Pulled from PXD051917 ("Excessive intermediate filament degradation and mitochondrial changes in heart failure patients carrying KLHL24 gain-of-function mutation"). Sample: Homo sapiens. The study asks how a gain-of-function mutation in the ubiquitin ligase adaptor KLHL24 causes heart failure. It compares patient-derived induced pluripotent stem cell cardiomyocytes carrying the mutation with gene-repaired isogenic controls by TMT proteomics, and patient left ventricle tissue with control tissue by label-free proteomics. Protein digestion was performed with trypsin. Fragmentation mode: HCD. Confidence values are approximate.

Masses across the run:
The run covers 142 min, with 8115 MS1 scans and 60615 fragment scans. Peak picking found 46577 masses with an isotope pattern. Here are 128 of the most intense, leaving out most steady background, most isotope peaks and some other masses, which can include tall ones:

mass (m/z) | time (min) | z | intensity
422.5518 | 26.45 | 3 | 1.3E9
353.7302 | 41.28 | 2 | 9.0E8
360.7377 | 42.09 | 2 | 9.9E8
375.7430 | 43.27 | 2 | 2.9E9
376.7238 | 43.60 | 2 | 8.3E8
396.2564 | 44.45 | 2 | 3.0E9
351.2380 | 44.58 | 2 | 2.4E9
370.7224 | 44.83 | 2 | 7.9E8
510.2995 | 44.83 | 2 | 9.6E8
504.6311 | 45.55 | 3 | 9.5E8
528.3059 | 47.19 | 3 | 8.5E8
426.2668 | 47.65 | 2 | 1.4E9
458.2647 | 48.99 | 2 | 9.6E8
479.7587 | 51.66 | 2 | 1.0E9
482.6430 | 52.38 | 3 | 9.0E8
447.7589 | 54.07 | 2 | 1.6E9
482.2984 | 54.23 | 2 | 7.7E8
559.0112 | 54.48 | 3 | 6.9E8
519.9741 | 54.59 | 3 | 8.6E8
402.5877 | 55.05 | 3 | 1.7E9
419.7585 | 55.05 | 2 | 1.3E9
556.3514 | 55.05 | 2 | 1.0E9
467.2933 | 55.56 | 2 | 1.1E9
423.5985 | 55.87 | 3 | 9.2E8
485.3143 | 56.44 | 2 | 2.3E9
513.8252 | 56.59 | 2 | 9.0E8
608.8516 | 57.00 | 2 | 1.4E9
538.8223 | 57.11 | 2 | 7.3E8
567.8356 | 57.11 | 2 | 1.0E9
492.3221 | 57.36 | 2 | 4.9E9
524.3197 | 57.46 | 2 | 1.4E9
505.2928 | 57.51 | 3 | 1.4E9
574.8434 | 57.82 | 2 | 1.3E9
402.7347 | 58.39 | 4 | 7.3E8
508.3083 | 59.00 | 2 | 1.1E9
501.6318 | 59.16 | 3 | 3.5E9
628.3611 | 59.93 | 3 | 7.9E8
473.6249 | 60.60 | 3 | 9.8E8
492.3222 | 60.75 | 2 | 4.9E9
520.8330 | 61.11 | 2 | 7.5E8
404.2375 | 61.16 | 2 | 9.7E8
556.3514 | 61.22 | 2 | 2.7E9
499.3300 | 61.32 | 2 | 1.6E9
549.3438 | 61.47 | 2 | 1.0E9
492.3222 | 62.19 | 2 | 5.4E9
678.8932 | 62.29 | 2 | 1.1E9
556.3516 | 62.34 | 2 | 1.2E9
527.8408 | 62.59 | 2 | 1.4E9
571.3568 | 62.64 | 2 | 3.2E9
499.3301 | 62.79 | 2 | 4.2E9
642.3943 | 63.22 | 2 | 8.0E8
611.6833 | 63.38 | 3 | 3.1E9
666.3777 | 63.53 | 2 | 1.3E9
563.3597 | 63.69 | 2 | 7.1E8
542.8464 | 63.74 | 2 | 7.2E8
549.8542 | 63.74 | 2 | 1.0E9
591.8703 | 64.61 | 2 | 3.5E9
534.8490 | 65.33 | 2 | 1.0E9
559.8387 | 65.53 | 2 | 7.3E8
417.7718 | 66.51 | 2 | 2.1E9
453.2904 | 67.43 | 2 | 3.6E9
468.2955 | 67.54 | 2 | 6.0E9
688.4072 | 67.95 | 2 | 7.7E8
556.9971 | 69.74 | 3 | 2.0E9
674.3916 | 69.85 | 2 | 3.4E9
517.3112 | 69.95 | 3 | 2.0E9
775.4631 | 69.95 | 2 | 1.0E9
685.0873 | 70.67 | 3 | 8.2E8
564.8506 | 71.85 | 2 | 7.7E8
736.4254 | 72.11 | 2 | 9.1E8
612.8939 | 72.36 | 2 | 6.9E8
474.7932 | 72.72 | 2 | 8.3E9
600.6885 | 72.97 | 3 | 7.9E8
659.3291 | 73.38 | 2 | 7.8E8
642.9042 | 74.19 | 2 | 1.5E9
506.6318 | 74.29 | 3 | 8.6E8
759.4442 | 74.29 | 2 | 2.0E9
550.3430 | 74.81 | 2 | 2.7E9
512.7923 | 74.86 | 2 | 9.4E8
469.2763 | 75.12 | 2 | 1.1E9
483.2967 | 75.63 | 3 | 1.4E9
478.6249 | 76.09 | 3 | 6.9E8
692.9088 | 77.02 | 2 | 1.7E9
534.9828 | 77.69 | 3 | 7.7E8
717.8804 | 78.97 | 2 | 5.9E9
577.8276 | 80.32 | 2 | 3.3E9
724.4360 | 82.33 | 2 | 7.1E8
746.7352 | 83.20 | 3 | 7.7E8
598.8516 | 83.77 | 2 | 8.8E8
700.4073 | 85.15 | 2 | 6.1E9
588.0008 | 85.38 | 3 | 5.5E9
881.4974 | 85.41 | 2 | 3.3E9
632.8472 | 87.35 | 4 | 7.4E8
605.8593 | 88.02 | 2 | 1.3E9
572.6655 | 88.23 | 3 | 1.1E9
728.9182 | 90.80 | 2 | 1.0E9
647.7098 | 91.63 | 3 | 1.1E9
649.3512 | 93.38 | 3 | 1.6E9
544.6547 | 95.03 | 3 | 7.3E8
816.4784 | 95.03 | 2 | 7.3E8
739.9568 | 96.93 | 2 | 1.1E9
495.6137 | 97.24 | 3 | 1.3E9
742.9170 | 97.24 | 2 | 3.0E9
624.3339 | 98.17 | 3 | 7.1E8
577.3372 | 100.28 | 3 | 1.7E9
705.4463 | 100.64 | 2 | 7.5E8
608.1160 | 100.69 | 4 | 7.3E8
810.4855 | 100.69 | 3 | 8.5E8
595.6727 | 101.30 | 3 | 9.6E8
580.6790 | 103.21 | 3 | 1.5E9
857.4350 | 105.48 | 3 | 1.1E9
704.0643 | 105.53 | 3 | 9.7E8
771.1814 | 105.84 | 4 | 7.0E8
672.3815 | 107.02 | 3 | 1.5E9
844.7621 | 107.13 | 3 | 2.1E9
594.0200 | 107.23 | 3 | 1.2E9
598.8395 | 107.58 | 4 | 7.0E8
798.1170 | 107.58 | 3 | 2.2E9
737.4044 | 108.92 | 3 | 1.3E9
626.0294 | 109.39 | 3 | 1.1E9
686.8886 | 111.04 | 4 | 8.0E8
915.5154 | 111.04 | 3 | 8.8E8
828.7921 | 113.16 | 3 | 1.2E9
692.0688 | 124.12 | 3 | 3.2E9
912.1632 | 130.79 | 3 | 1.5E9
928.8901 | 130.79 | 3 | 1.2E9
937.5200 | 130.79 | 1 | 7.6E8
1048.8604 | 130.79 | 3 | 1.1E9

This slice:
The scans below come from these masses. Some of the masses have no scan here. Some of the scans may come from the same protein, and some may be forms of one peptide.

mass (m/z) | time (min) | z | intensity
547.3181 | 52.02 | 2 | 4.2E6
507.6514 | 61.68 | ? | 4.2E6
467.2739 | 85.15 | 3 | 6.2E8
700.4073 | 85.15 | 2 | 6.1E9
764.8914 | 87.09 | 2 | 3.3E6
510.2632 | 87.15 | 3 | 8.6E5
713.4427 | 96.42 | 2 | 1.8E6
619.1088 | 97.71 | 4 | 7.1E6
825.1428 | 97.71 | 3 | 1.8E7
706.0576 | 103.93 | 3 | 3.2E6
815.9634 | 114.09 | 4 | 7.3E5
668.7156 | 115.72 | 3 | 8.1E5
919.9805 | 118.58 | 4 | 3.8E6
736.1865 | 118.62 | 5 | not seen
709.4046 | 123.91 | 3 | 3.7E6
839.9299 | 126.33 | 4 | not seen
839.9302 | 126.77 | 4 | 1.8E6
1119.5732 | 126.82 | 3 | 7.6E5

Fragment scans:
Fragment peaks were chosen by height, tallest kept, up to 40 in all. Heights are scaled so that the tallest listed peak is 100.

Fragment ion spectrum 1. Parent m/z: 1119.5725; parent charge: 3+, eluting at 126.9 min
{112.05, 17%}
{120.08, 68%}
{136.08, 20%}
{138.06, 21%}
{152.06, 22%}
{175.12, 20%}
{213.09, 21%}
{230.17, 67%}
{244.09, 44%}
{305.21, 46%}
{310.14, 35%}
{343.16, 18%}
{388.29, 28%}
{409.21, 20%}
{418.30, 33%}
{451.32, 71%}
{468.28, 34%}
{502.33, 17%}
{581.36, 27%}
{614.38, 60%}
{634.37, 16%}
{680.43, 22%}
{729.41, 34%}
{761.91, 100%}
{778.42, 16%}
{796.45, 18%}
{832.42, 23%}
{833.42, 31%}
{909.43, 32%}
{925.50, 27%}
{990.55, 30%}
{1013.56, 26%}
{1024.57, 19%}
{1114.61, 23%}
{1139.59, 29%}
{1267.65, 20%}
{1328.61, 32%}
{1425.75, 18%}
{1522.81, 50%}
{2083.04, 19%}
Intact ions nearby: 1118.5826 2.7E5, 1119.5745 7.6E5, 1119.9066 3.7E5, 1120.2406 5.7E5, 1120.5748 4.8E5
First choice: FSK(tmtpro)EEVDQMFAAFPPDVTGNLDYK(tmtpro)
Estimated confidence: 0.99
From: Myosin regulatory light chain 2, ventricular/cardiac muscle isoform (MYL2, P10916)
Ions assigned:
451.32	y1
614.38	y2
729.41	y3
1013.56	y6
1114.61	y7
1425.75	y10
1522.81	y11
761.91	y11++
796.45	b4
925.50	b5
1024.57	b6
1139.59	b7
1267.65	b8
909.43	b13-NH3++
213.09	int. PD
244.09	int. DQ
310.14	int. PPD
343.16	int. VDQ
409.21	int. PPDV
778.42	int. SK(tmtpro)EE
120.08	imm(F)
136.08	imm(Y)
305.21	whole tag

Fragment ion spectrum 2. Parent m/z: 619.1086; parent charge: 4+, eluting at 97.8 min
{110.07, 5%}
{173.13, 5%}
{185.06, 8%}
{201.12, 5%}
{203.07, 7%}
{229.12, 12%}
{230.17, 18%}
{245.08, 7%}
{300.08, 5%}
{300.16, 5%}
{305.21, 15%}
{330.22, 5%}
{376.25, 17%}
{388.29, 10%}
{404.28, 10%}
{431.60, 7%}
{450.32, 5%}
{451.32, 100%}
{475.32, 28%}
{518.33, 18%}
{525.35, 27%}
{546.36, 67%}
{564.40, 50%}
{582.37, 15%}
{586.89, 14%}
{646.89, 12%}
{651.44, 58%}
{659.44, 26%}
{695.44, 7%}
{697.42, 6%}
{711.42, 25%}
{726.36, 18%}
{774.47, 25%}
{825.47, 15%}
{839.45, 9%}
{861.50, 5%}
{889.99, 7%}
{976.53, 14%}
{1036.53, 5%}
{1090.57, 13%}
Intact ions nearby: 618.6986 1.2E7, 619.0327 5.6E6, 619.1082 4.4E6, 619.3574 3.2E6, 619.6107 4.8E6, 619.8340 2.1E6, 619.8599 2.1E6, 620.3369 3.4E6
First choice: (tmtpro)-VNVK(tmtpro)NEEIDEMIK(tmtpro)
Estimated confidence: 0.99
From: Myosin regulatory light chain 2, ventricular/cardiac muscle isoform (MYL2, P10916)
Ions assigned:
451.32	y1
564.40	y2
695.44	y3
404.28	b1
518.33	b2
525.35	b4++
582.37	b5++
646.89	b6++
711.42	b7++
825.47	b9++
889.99	b10++
201.12	int. ID-CO
229.12	int. ID
245.08	int. DE
305.21	whole tag
Likely also present: (tmtpro)-AVALDSDNISLK(tmtpro), 3+, precursor 618.70. Ions: b2 475.32, b3 546.36, y3 651.44, b4 659.44, b5 774.47, b6 861.50, b7 976.53, b8 1090.57

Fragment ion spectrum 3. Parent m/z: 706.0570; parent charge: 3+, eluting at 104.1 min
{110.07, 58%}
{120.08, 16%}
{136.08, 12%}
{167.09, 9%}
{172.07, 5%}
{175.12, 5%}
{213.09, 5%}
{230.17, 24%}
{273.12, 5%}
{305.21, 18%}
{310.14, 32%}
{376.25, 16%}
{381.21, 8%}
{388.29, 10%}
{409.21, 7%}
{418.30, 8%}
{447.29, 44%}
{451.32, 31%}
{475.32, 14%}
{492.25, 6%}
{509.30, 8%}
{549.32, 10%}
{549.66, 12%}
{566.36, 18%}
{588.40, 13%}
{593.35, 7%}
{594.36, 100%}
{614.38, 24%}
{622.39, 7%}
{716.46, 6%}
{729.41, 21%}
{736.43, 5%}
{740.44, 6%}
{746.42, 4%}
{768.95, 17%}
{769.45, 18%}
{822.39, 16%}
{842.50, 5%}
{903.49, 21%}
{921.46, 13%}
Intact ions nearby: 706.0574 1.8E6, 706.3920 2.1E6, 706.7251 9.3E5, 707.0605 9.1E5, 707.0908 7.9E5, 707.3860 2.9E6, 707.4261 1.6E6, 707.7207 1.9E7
Compared with scan 1, this peptide measures about 1240.55 Da lighter. Recurring here: scan 1's y1, y2 and y3.
First choice: (tmtpro)-AAFPPDVTGNLDYK(tmtpro)
Estimated confidence: 0.99
From: Myosin regulatory light chain 2, ventricular/cardiac muscle isoform (MYL2, P10916)
Ions assigned:
451.32	y1
614.38	y2
729.41	y3
842.50	y4
376.25	b1
447.29	b2
594.36	b3
903.49	b6
566.36	a3
172.07	int. GN
213.09	int. PD
273.12	int. TGN
310.14	int. PPD
409.21	int. PPDV
120.08	imm(F)
136.08	imm(Y)
305.21	whole tag

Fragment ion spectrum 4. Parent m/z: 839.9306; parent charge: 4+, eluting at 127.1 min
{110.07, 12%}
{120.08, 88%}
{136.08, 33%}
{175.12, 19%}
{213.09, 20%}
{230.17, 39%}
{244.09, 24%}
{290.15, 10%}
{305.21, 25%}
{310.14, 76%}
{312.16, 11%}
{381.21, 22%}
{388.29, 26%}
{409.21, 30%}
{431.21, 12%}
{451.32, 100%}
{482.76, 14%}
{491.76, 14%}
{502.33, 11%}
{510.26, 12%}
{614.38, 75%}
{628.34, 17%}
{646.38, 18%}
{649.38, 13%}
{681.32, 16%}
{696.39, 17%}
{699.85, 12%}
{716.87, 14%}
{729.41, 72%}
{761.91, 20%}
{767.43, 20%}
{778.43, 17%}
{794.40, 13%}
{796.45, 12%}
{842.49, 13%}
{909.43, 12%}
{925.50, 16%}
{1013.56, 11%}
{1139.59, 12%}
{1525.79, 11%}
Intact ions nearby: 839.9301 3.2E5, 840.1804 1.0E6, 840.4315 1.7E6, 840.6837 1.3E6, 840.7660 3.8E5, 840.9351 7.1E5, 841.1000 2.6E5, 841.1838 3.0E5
The same neutral mass as scan 1, in a different charge state and at about the same time. Shared peaks include that scan's b4, b5, b7, y1, y2, y3, y6 and y11++.
First choice: FSK(tmtpro)EEVDQMFAAFPPDVTGNLDYK(tmtpro)
Estimated confidence: 0.90
From: Myosin regulatory light chain 2, ventricular/cardiac muscle isoform (MYL2, P10916)
Ions assigned:
451.32	y1
614.38	y2
729.41	y3
842.49	y4
1013.56	y6
761.91	y11++
796.45	b4
925.50	b5
1139.59	b7
699.85	b9++
213.09	int. PD
244.09	int. DQ
290.15	int. FAA
310.14	int. PPD
312.16	int. PDV
409.21	int. PPDV
510.26	int. PPDVT
649.38	int. SK(tmtpro)E
778.43	int. SK(tmtpro)EE
120.08	imm(F)
136.08	imm(Y)
305.21	whole tag

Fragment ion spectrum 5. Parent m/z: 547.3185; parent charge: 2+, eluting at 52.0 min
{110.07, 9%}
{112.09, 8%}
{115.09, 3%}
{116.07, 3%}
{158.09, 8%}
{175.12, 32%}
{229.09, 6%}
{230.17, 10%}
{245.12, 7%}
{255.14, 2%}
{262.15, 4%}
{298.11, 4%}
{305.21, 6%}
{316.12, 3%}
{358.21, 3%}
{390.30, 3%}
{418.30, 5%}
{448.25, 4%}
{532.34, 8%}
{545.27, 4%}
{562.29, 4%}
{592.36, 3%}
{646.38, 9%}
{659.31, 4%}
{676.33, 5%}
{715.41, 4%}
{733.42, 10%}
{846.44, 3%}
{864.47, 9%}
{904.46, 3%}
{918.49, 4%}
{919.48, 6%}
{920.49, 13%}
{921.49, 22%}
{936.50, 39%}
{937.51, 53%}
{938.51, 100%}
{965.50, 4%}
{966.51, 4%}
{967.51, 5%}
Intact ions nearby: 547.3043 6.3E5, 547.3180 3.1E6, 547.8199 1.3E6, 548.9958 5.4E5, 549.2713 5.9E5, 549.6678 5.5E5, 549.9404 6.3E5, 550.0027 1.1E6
First choice: (tmtpro)-LNNSVSR
Estimated confidence: 0.99
From: R3H domain-containing protein 2 (R3HDM2, Q9Y2K5)
Ions assigned:
175.12	y1
262.15	y2
448.25	y4
562.29	y5
676.33	y6
418.30	b1
532.34	b2
646.38	b3
733.42	b4
158.09	y1-NH3
245.12	y2-NH3
545.27	y5-NH3
659.31	y6-NH3
715.41	b4-H2O
390.30	a1
298.11	int. NNS-H2O
316.12	int. NNS
112.09	imm(R-NH3)
305.21	whole tag

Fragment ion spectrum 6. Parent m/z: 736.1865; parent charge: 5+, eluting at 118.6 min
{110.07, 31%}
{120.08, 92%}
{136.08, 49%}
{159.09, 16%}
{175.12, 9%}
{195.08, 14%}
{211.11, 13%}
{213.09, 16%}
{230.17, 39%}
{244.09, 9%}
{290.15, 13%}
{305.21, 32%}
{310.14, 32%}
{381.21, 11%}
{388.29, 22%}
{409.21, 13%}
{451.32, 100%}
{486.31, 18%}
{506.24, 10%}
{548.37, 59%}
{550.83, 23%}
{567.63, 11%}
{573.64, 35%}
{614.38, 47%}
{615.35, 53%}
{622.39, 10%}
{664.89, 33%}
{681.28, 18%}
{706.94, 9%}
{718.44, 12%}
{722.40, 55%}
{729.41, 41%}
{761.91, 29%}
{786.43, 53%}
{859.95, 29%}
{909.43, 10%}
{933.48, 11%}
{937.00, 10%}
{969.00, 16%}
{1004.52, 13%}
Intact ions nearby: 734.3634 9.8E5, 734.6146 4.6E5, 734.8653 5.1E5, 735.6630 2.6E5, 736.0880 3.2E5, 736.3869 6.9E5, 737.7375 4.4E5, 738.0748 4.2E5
Relative to scan 1, the neutral mass is about 320.20 Da heavier. The peaks in common include scan 1's y1, y2, y3 and y11++.
First choice: (tmtpro)-FSK(tmtpro)EEVDQM(ox)FAAFPPDVTGNLDYK(tmtpro)
Estimated confidence: 0.99
From: Myosin regulatory light chain 2, ventricular/cardiac muscle isoform (MYL2, P10916)
Ions assigned:
451.32	y1
614.38	y2
729.41	y3
761.91	y11++
486.31	b3++
550.83	b4++
615.35	b5++
664.89	b6++
722.40	b7++
786.43	b8++
859.95	b9++
933.48	b10++
969.00	b11++
1004.52	b12++
213.09	int. PD
244.09	int. DQ
310.14	int. PPD
409.21	int. PPDV
120.08	imm(F)
136.08	imm(Y)
305.21	whole tag

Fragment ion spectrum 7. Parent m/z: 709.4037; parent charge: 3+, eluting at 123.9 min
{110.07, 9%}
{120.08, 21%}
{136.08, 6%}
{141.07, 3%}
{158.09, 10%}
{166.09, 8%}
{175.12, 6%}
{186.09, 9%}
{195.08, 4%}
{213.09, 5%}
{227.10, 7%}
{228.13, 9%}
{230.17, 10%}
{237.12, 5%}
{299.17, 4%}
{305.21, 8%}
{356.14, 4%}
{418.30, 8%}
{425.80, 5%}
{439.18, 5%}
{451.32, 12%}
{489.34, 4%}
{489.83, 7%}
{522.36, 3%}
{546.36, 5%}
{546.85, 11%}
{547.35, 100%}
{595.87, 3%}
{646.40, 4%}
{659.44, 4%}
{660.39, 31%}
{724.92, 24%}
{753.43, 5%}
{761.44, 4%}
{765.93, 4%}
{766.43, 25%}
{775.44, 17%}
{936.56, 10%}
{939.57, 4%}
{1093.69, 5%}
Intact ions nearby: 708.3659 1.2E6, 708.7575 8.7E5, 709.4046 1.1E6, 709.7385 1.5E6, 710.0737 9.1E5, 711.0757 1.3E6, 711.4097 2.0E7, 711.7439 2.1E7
First choice: (tmtpro)-LK(tmtpro)GADPEETILNAF
Estimated confidence: 0.99
From: Myosin regulatory light chain 2, ventricular/cardiac muscle isoform (MYL2, P10916)
Ions assigned:
166.09	y1
237.12	y2
418.30	b1
425.80	b2++
489.83	b4++
1093.69	b5
547.35	b5++
595.87	b6++
660.39	b7++
724.92	b8++
775.44	b9++
766.43	b9-H2O++
158.09	int. NA-CO
186.09	int. NA
213.09	int. DP
227.10	int. PE
228.13	int. LN
299.17	int. LNA
356.14	int. PEE
120.08	imm(F)
305.21	whole tag

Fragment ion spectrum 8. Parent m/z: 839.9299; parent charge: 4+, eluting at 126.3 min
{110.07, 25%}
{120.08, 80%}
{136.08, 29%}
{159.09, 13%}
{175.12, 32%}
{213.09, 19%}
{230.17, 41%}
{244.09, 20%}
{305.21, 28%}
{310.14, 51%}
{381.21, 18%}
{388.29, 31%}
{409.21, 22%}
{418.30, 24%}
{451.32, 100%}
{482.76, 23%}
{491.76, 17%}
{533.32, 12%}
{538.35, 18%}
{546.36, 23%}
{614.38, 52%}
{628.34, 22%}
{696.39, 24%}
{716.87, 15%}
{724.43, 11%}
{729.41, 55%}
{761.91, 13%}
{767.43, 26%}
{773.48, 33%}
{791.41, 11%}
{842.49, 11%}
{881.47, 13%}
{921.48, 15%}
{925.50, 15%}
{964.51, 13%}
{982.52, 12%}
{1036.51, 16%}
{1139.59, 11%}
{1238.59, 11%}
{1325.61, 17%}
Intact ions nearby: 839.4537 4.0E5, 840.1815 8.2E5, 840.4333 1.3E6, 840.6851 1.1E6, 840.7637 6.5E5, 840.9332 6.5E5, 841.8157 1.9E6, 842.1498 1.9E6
Same precursor as scan 4. The peaks in common include scan 4's b5, b7, y1, y2, y3, y4 and y11++.
First choice: FSK(tmtpro)EEVDQMFAAFPPDVTGNLDYK(tmtpro)
Estimated confidence: 0.90
From: Myosin regulatory light chain 2, ventricular/cardiac muscle isoform (MYL2, P10916)
Ions assigned:
451.32	y1
614.38	y2
729.41	y3
842.49	y4
761.91	y11++
925.50	b5
1139.59	b7
310.14	int. PPD
409.21	int. PPDV
120.08	imm(F)
136.08	imm(Y)
305.21	whole tag

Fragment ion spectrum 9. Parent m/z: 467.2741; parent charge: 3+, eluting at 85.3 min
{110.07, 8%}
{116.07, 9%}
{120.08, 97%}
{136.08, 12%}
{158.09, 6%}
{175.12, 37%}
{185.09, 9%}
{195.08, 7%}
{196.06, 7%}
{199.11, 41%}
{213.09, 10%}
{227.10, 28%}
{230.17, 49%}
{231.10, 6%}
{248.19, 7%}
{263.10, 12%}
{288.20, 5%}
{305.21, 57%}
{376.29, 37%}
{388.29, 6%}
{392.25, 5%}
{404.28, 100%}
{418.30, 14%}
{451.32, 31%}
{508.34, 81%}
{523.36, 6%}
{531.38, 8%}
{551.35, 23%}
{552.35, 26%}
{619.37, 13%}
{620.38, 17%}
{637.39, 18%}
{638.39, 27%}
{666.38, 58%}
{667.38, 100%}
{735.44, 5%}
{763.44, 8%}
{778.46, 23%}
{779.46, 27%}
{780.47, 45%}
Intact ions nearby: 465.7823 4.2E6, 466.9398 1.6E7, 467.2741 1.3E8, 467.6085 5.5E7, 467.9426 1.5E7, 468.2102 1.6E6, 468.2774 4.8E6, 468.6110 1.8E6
First choice: (tmtpro)-VFDPEGK(tmtpro)
Estimated confidence: 0.99
From: Myosin regulatory light chain 2, ventricular/cardiac muscle isoform (MYL2, P10916)
Ions assigned:
451.32	y1
508.34	y2
637.39	y3
404.28	b1
551.35	b2
666.38	b3
619.37	y3-H2O
376.29	a1
523.36	a2
638.39	a3
185.09	int. DP-CO
199.11	int. PE-CO
213.09	int. DP
227.10	int. PE
263.10	int. FD
120.08	imm(F)
305.21	whole tag

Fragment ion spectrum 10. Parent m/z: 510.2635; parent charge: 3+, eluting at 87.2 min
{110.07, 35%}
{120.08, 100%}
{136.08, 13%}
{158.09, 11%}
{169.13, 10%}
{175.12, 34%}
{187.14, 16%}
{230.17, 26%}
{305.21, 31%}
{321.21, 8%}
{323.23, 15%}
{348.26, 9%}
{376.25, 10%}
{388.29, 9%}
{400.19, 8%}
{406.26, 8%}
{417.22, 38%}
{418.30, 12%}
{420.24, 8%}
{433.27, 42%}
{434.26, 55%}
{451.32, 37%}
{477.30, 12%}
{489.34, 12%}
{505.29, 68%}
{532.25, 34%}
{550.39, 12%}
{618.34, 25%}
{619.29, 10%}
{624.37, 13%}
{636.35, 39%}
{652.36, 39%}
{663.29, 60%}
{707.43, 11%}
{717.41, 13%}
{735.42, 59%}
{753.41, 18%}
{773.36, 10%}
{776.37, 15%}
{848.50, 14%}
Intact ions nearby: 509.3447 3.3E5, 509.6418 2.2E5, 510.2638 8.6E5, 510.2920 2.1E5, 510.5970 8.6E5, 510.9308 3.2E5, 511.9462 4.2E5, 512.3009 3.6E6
First choice: (tmtpro)-EAFTIMDQNR
Estimated confidence: 0.70
Next best: (tmtpro)-EAFTLMDQNR, 0.25
Mass alone cannot separate the I and L versions.
From: Myosin regulatory light chain 2, ventricular/cardiac muscle isoform (MYL2, P10916) (or a close relative)
Ions assigned (top candidate):
175.12	y1
417.22	y3
532.25	y4
663.29	y5
776.37	y6
434.26	b1
505.29	b2
652.36	b3
753.41	b4
158.09	y1-NH3
400.19	y3-NH3
406.26	a1
477.30	a2
624.37	a3
120.08	imm(F)
305.21	whole tag

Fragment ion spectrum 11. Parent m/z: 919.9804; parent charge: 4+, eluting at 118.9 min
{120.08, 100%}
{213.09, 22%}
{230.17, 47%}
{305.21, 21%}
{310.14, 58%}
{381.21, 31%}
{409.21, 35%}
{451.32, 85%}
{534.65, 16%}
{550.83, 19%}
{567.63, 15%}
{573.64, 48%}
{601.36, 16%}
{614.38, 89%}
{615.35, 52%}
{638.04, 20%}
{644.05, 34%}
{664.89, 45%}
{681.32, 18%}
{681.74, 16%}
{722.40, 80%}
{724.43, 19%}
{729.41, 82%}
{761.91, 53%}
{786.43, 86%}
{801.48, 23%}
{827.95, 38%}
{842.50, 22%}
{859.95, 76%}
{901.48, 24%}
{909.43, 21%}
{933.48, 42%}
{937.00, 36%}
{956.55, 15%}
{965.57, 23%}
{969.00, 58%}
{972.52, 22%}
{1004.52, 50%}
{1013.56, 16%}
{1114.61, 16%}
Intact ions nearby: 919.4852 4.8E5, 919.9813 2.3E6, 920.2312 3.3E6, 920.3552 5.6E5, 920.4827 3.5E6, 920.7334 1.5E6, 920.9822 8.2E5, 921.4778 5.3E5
Same neutral mass as scan 6, at another charge and at about the same time. The peaks in common include scan 6's b9++, b10++, b11++, b12++, y1, y2, y3 and y11++.
First choice: (tmtpro)-FSK(tmtpro)EEVDQM(ox)FAAFPPDVTGNLDYK(tmtpro)
Estimated confidence: 0.99
From: Myosin regulatory light chain 2, ventricular/cardiac muscle isoform (MYL2, P10916)
Ions assigned:
451.32	y1
614.38	y2
729.41	y3
842.50	y4
1013.56	y6
1114.61	y7
761.91	y11++
550.83	b4++
615.35	b5++
664.89	b6++
722.40	b7++
786.43	b8++
859.95	b9++
933.48	b10++
969.00	b11++
1004.52	b12++
213.09	int. PD
310.14	int. PPD
409.21	int. PPDV
120.08	imm(F)
305.21	whole tag

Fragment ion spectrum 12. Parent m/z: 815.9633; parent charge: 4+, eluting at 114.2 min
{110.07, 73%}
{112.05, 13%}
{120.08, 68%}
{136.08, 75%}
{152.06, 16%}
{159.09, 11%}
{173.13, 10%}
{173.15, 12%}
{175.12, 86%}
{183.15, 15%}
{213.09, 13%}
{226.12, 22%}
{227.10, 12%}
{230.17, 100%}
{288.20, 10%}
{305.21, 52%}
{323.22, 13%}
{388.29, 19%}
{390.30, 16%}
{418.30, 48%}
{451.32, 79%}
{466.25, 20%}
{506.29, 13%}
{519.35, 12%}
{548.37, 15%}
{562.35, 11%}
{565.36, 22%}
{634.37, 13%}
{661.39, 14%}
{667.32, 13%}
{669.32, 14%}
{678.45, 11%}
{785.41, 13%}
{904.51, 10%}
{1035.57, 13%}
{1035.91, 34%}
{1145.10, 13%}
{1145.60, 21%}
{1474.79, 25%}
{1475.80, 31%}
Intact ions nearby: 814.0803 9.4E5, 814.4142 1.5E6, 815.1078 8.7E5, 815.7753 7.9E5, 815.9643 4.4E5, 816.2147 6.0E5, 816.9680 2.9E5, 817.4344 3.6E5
First choice: (tmtpro)-ITQQEEK(tmtpro)YEAIIQNLEK(tmtpro)DR
Estimated confidence: 0.60
From: RB1-inducible coiled-coil protein 1 (RB1CC1, Q8TDY2), if the peptide is right
Ions assigned:
175.12	y1
418.30	b1
519.35	b2
904.51	b5
390.30	a1
136.08	imm(Y)
305.21	whole tag

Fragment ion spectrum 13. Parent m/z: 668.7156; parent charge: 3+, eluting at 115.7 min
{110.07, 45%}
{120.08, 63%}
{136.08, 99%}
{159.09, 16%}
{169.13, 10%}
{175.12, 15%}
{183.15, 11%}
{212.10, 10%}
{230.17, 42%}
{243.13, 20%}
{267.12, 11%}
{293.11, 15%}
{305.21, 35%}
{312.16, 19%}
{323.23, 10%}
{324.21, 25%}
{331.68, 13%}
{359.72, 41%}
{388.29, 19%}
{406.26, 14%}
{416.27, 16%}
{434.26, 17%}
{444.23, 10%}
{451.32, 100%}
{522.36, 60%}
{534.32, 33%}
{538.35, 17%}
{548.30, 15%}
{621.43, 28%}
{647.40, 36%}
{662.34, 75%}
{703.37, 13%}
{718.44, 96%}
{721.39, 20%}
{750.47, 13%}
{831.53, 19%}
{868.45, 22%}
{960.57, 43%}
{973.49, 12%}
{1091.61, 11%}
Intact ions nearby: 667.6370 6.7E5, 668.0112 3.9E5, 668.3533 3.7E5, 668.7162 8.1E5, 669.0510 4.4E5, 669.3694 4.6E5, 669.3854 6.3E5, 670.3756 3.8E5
First choice: (tmtpro)-TQLALEMYEVAK(tmtpro)
Estimated confidence: 0.99
From: RB1-inducible coiled-coil protein 1 (RB1CC1, Q8TDY2)
Ions assigned:
451.32	y1
522.36	y2
621.43	y3
750.47	y4
406.26	b1
534.32	b2
647.40	b3
718.44	b4
831.53	b5
960.57	b6
1091.61	b7
243.13	int. LE
293.11	int. YE
136.08	imm(Y)
305.21	whole tag

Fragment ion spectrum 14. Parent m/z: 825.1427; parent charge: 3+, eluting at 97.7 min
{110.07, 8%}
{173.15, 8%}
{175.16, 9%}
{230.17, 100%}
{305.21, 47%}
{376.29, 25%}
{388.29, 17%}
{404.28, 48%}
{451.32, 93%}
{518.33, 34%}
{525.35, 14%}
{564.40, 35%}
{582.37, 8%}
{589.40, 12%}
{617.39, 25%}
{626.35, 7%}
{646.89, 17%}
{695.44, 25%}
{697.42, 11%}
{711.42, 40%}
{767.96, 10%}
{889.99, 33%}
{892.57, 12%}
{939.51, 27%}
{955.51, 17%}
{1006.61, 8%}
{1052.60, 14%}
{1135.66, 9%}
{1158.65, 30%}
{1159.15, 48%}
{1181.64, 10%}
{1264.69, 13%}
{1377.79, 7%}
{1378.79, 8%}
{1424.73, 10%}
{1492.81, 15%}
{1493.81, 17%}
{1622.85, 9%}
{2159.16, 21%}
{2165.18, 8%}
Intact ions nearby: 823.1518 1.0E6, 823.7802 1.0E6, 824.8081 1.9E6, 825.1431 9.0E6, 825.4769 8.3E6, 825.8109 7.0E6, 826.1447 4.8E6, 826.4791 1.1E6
The same neutral mass as scan 2, in a different charge state and at about the same time. The peaks in common include that scan's b4++, b5++, b6++, b7++, b10++, y1, y2 and y3.
First choice: (tmtpro)-VNVK(tmtpro)NEEIDEMIK(tmtpro)
Estimated confidence: 0.99
From: Myosin regulatory light chain 2, ventricular/cardiac muscle isoform (MYL2, P10916)
Ions assigned:
451.32	y1
564.40	y2
695.44	y3
939.51	y5
1052.60	y6
1181.64	y7
1424.73	y9
404.28	b1
518.33	b2
617.39	b3
525.35	b4++
582.37	b5++
646.89	b6++
711.42	b7++
767.96	b8++
889.99	b10++
955.51	b11++
376.29	a1
589.40	a3
305.21	whole tag

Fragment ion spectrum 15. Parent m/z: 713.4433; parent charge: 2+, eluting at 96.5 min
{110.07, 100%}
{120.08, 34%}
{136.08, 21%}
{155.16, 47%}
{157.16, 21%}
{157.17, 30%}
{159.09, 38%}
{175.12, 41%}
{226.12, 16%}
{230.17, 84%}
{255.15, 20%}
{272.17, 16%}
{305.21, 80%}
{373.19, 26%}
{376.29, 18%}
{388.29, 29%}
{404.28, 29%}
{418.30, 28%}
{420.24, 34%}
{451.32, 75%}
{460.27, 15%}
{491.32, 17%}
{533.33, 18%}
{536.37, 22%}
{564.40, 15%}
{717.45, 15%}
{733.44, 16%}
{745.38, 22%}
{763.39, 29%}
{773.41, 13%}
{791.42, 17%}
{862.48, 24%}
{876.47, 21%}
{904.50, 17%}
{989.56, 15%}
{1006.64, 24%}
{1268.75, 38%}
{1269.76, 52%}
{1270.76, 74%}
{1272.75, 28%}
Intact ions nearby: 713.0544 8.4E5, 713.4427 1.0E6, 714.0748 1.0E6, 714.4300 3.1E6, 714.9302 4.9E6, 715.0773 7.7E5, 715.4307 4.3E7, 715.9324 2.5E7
First choice: (tmtpro)-VSLEELK(tmtpro)
Estimated confidence: 0.60
Next best: (tmtpro)-LDISEIK(tmtpro), 0.35
Another sequence also explains some of the peaks.
From: RB1-inducible coiled-coil protein 1 (RB1CC1, Q8TDY2), if the peptide is right
Ions assigned (top candidate):
451.32	y1
564.40	y2
404.28	b1
491.32	b2
733.44	b4
862.48	b5
376.29	a1
305.21	whole tag

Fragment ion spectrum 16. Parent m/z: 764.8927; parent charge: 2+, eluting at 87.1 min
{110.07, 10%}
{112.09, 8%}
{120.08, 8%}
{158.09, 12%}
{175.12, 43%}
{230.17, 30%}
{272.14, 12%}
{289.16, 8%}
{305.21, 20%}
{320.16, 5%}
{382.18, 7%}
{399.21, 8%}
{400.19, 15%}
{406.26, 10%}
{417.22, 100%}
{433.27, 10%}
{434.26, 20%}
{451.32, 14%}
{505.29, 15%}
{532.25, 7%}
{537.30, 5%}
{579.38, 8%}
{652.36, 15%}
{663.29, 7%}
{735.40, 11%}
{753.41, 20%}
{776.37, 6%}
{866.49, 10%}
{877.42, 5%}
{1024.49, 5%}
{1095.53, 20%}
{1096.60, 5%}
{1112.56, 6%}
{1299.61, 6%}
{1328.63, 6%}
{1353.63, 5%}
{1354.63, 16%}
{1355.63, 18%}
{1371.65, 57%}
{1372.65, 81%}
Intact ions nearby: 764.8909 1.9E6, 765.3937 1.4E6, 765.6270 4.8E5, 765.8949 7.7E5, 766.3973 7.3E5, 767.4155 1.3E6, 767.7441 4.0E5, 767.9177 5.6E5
First choice: (tmtpro)-EAFTIMDQNR
Estimated confidence: 0.70
Next best: (tmtpro)-EAFTLMDQNR, 0.25
Mass alone cannot separate the I and L versions.
From: Myosin regulatory light chain 2, ventricular/cardiac muscle isoform (MYL2, P10916) (or a close relative)
Ions assigned (top candidate):
175.12	y1
289.16	y2
417.22	y3
532.25	y4
663.29	y5
776.37	y6
877.42	y7
1024.49	y8
1095.53	y9
434.26	b1
505.29	b2
652.36	b3
753.41	b4
866.49	b5
1112.56	b7
158.09	y1-NH3
272.14	y2-NH3
399.21	y3-H2O
400.19	y3-NH3
735.40	b4-H2O
406.26	a1
320.16	int. AFT
112.09	imm(R-NH3)
120.08	imm(F)
305.21	whole tag

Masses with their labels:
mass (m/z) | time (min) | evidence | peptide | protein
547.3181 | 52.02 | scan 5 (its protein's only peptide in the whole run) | (tmtpro)-LNNSVSR | R3HDM2 (rests on one peptide)
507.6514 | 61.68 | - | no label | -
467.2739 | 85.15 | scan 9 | (tmtpro)-VFDPEGK(tmtpro) | MYL2
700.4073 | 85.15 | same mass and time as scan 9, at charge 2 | (tmtpro)-VFDPEGK(tmtpro) | MYL2
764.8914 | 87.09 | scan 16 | (tmtpro)-EAFTIMDQNR (I or L uncertain) | MYL2 (or a close relative)
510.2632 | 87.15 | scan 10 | (tmtpro)-EAFTIMDQNR (I or L uncertain) | MYL2 (or a close relative)
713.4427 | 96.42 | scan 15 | (tmtpro)-VSLEELK(tmtpro) (uncertain) | RB1CC1, if the peptide is right
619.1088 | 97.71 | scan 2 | (tmtpro)-VNVK(tmtpro)NEEIDEMIK(tmtpro) | MYL2
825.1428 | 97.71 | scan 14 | (tmtpro)-VNVK(tmtpro)NEEIDEMIK(tmtpro) | MYL2
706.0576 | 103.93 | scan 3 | (tmtpro)-AAFPPDVTGNLDYK(tmtpro) | MYL2
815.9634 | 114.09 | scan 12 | (tmtpro)-ITQQEEK(tmtpro)YEAIIQNLEK(tmtpro)DR (uncertain) | RB1CC1, if the peptide is right
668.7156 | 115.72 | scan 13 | (tmtpro)-TQLALEMYEVAK(tmtpro) | RB1CC1
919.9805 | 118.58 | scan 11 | (tmtpro)-FSK(tmtpro)EEVDQM(ox)FAAFPPDVTGNLDYK(tmtpro) | MYL2
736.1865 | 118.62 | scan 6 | (tmtpro)-FSK(tmtpro)EEVDQM(ox)FAAFPPDVTGNLDYK(tmtpro) | MYL2
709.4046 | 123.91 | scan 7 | (tmtpro)-LK(tmtpro)GADPEETILNAF | MYL2
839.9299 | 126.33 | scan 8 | FSK(tmtpro)EEVDQMFAAFPPDVTGNLDYK(tmtpro) | MYL2
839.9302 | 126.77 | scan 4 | FSK(tmtpro)EEVDQMFAAFPPDVTGNLDYK(tmtpro) | MYL2
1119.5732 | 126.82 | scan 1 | FSK(tmtpro)EEVDQMFAAFPPDVTGNLDYK(tmtpro) | MYL2

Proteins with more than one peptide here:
- Scans 1, 2, 3, 4, 6, 7, 8, 9, 10, 11, 14 and 16: 6 peptides of Myosin regulatory light chain 2, ventricular/cardiac muscle isoform (MYL2, P10916). These scans cover residues 31-40, 59-71, 90-103, 105-111 and 130-153 of its 166 residues. 1 of the peptides could also come from a close relative.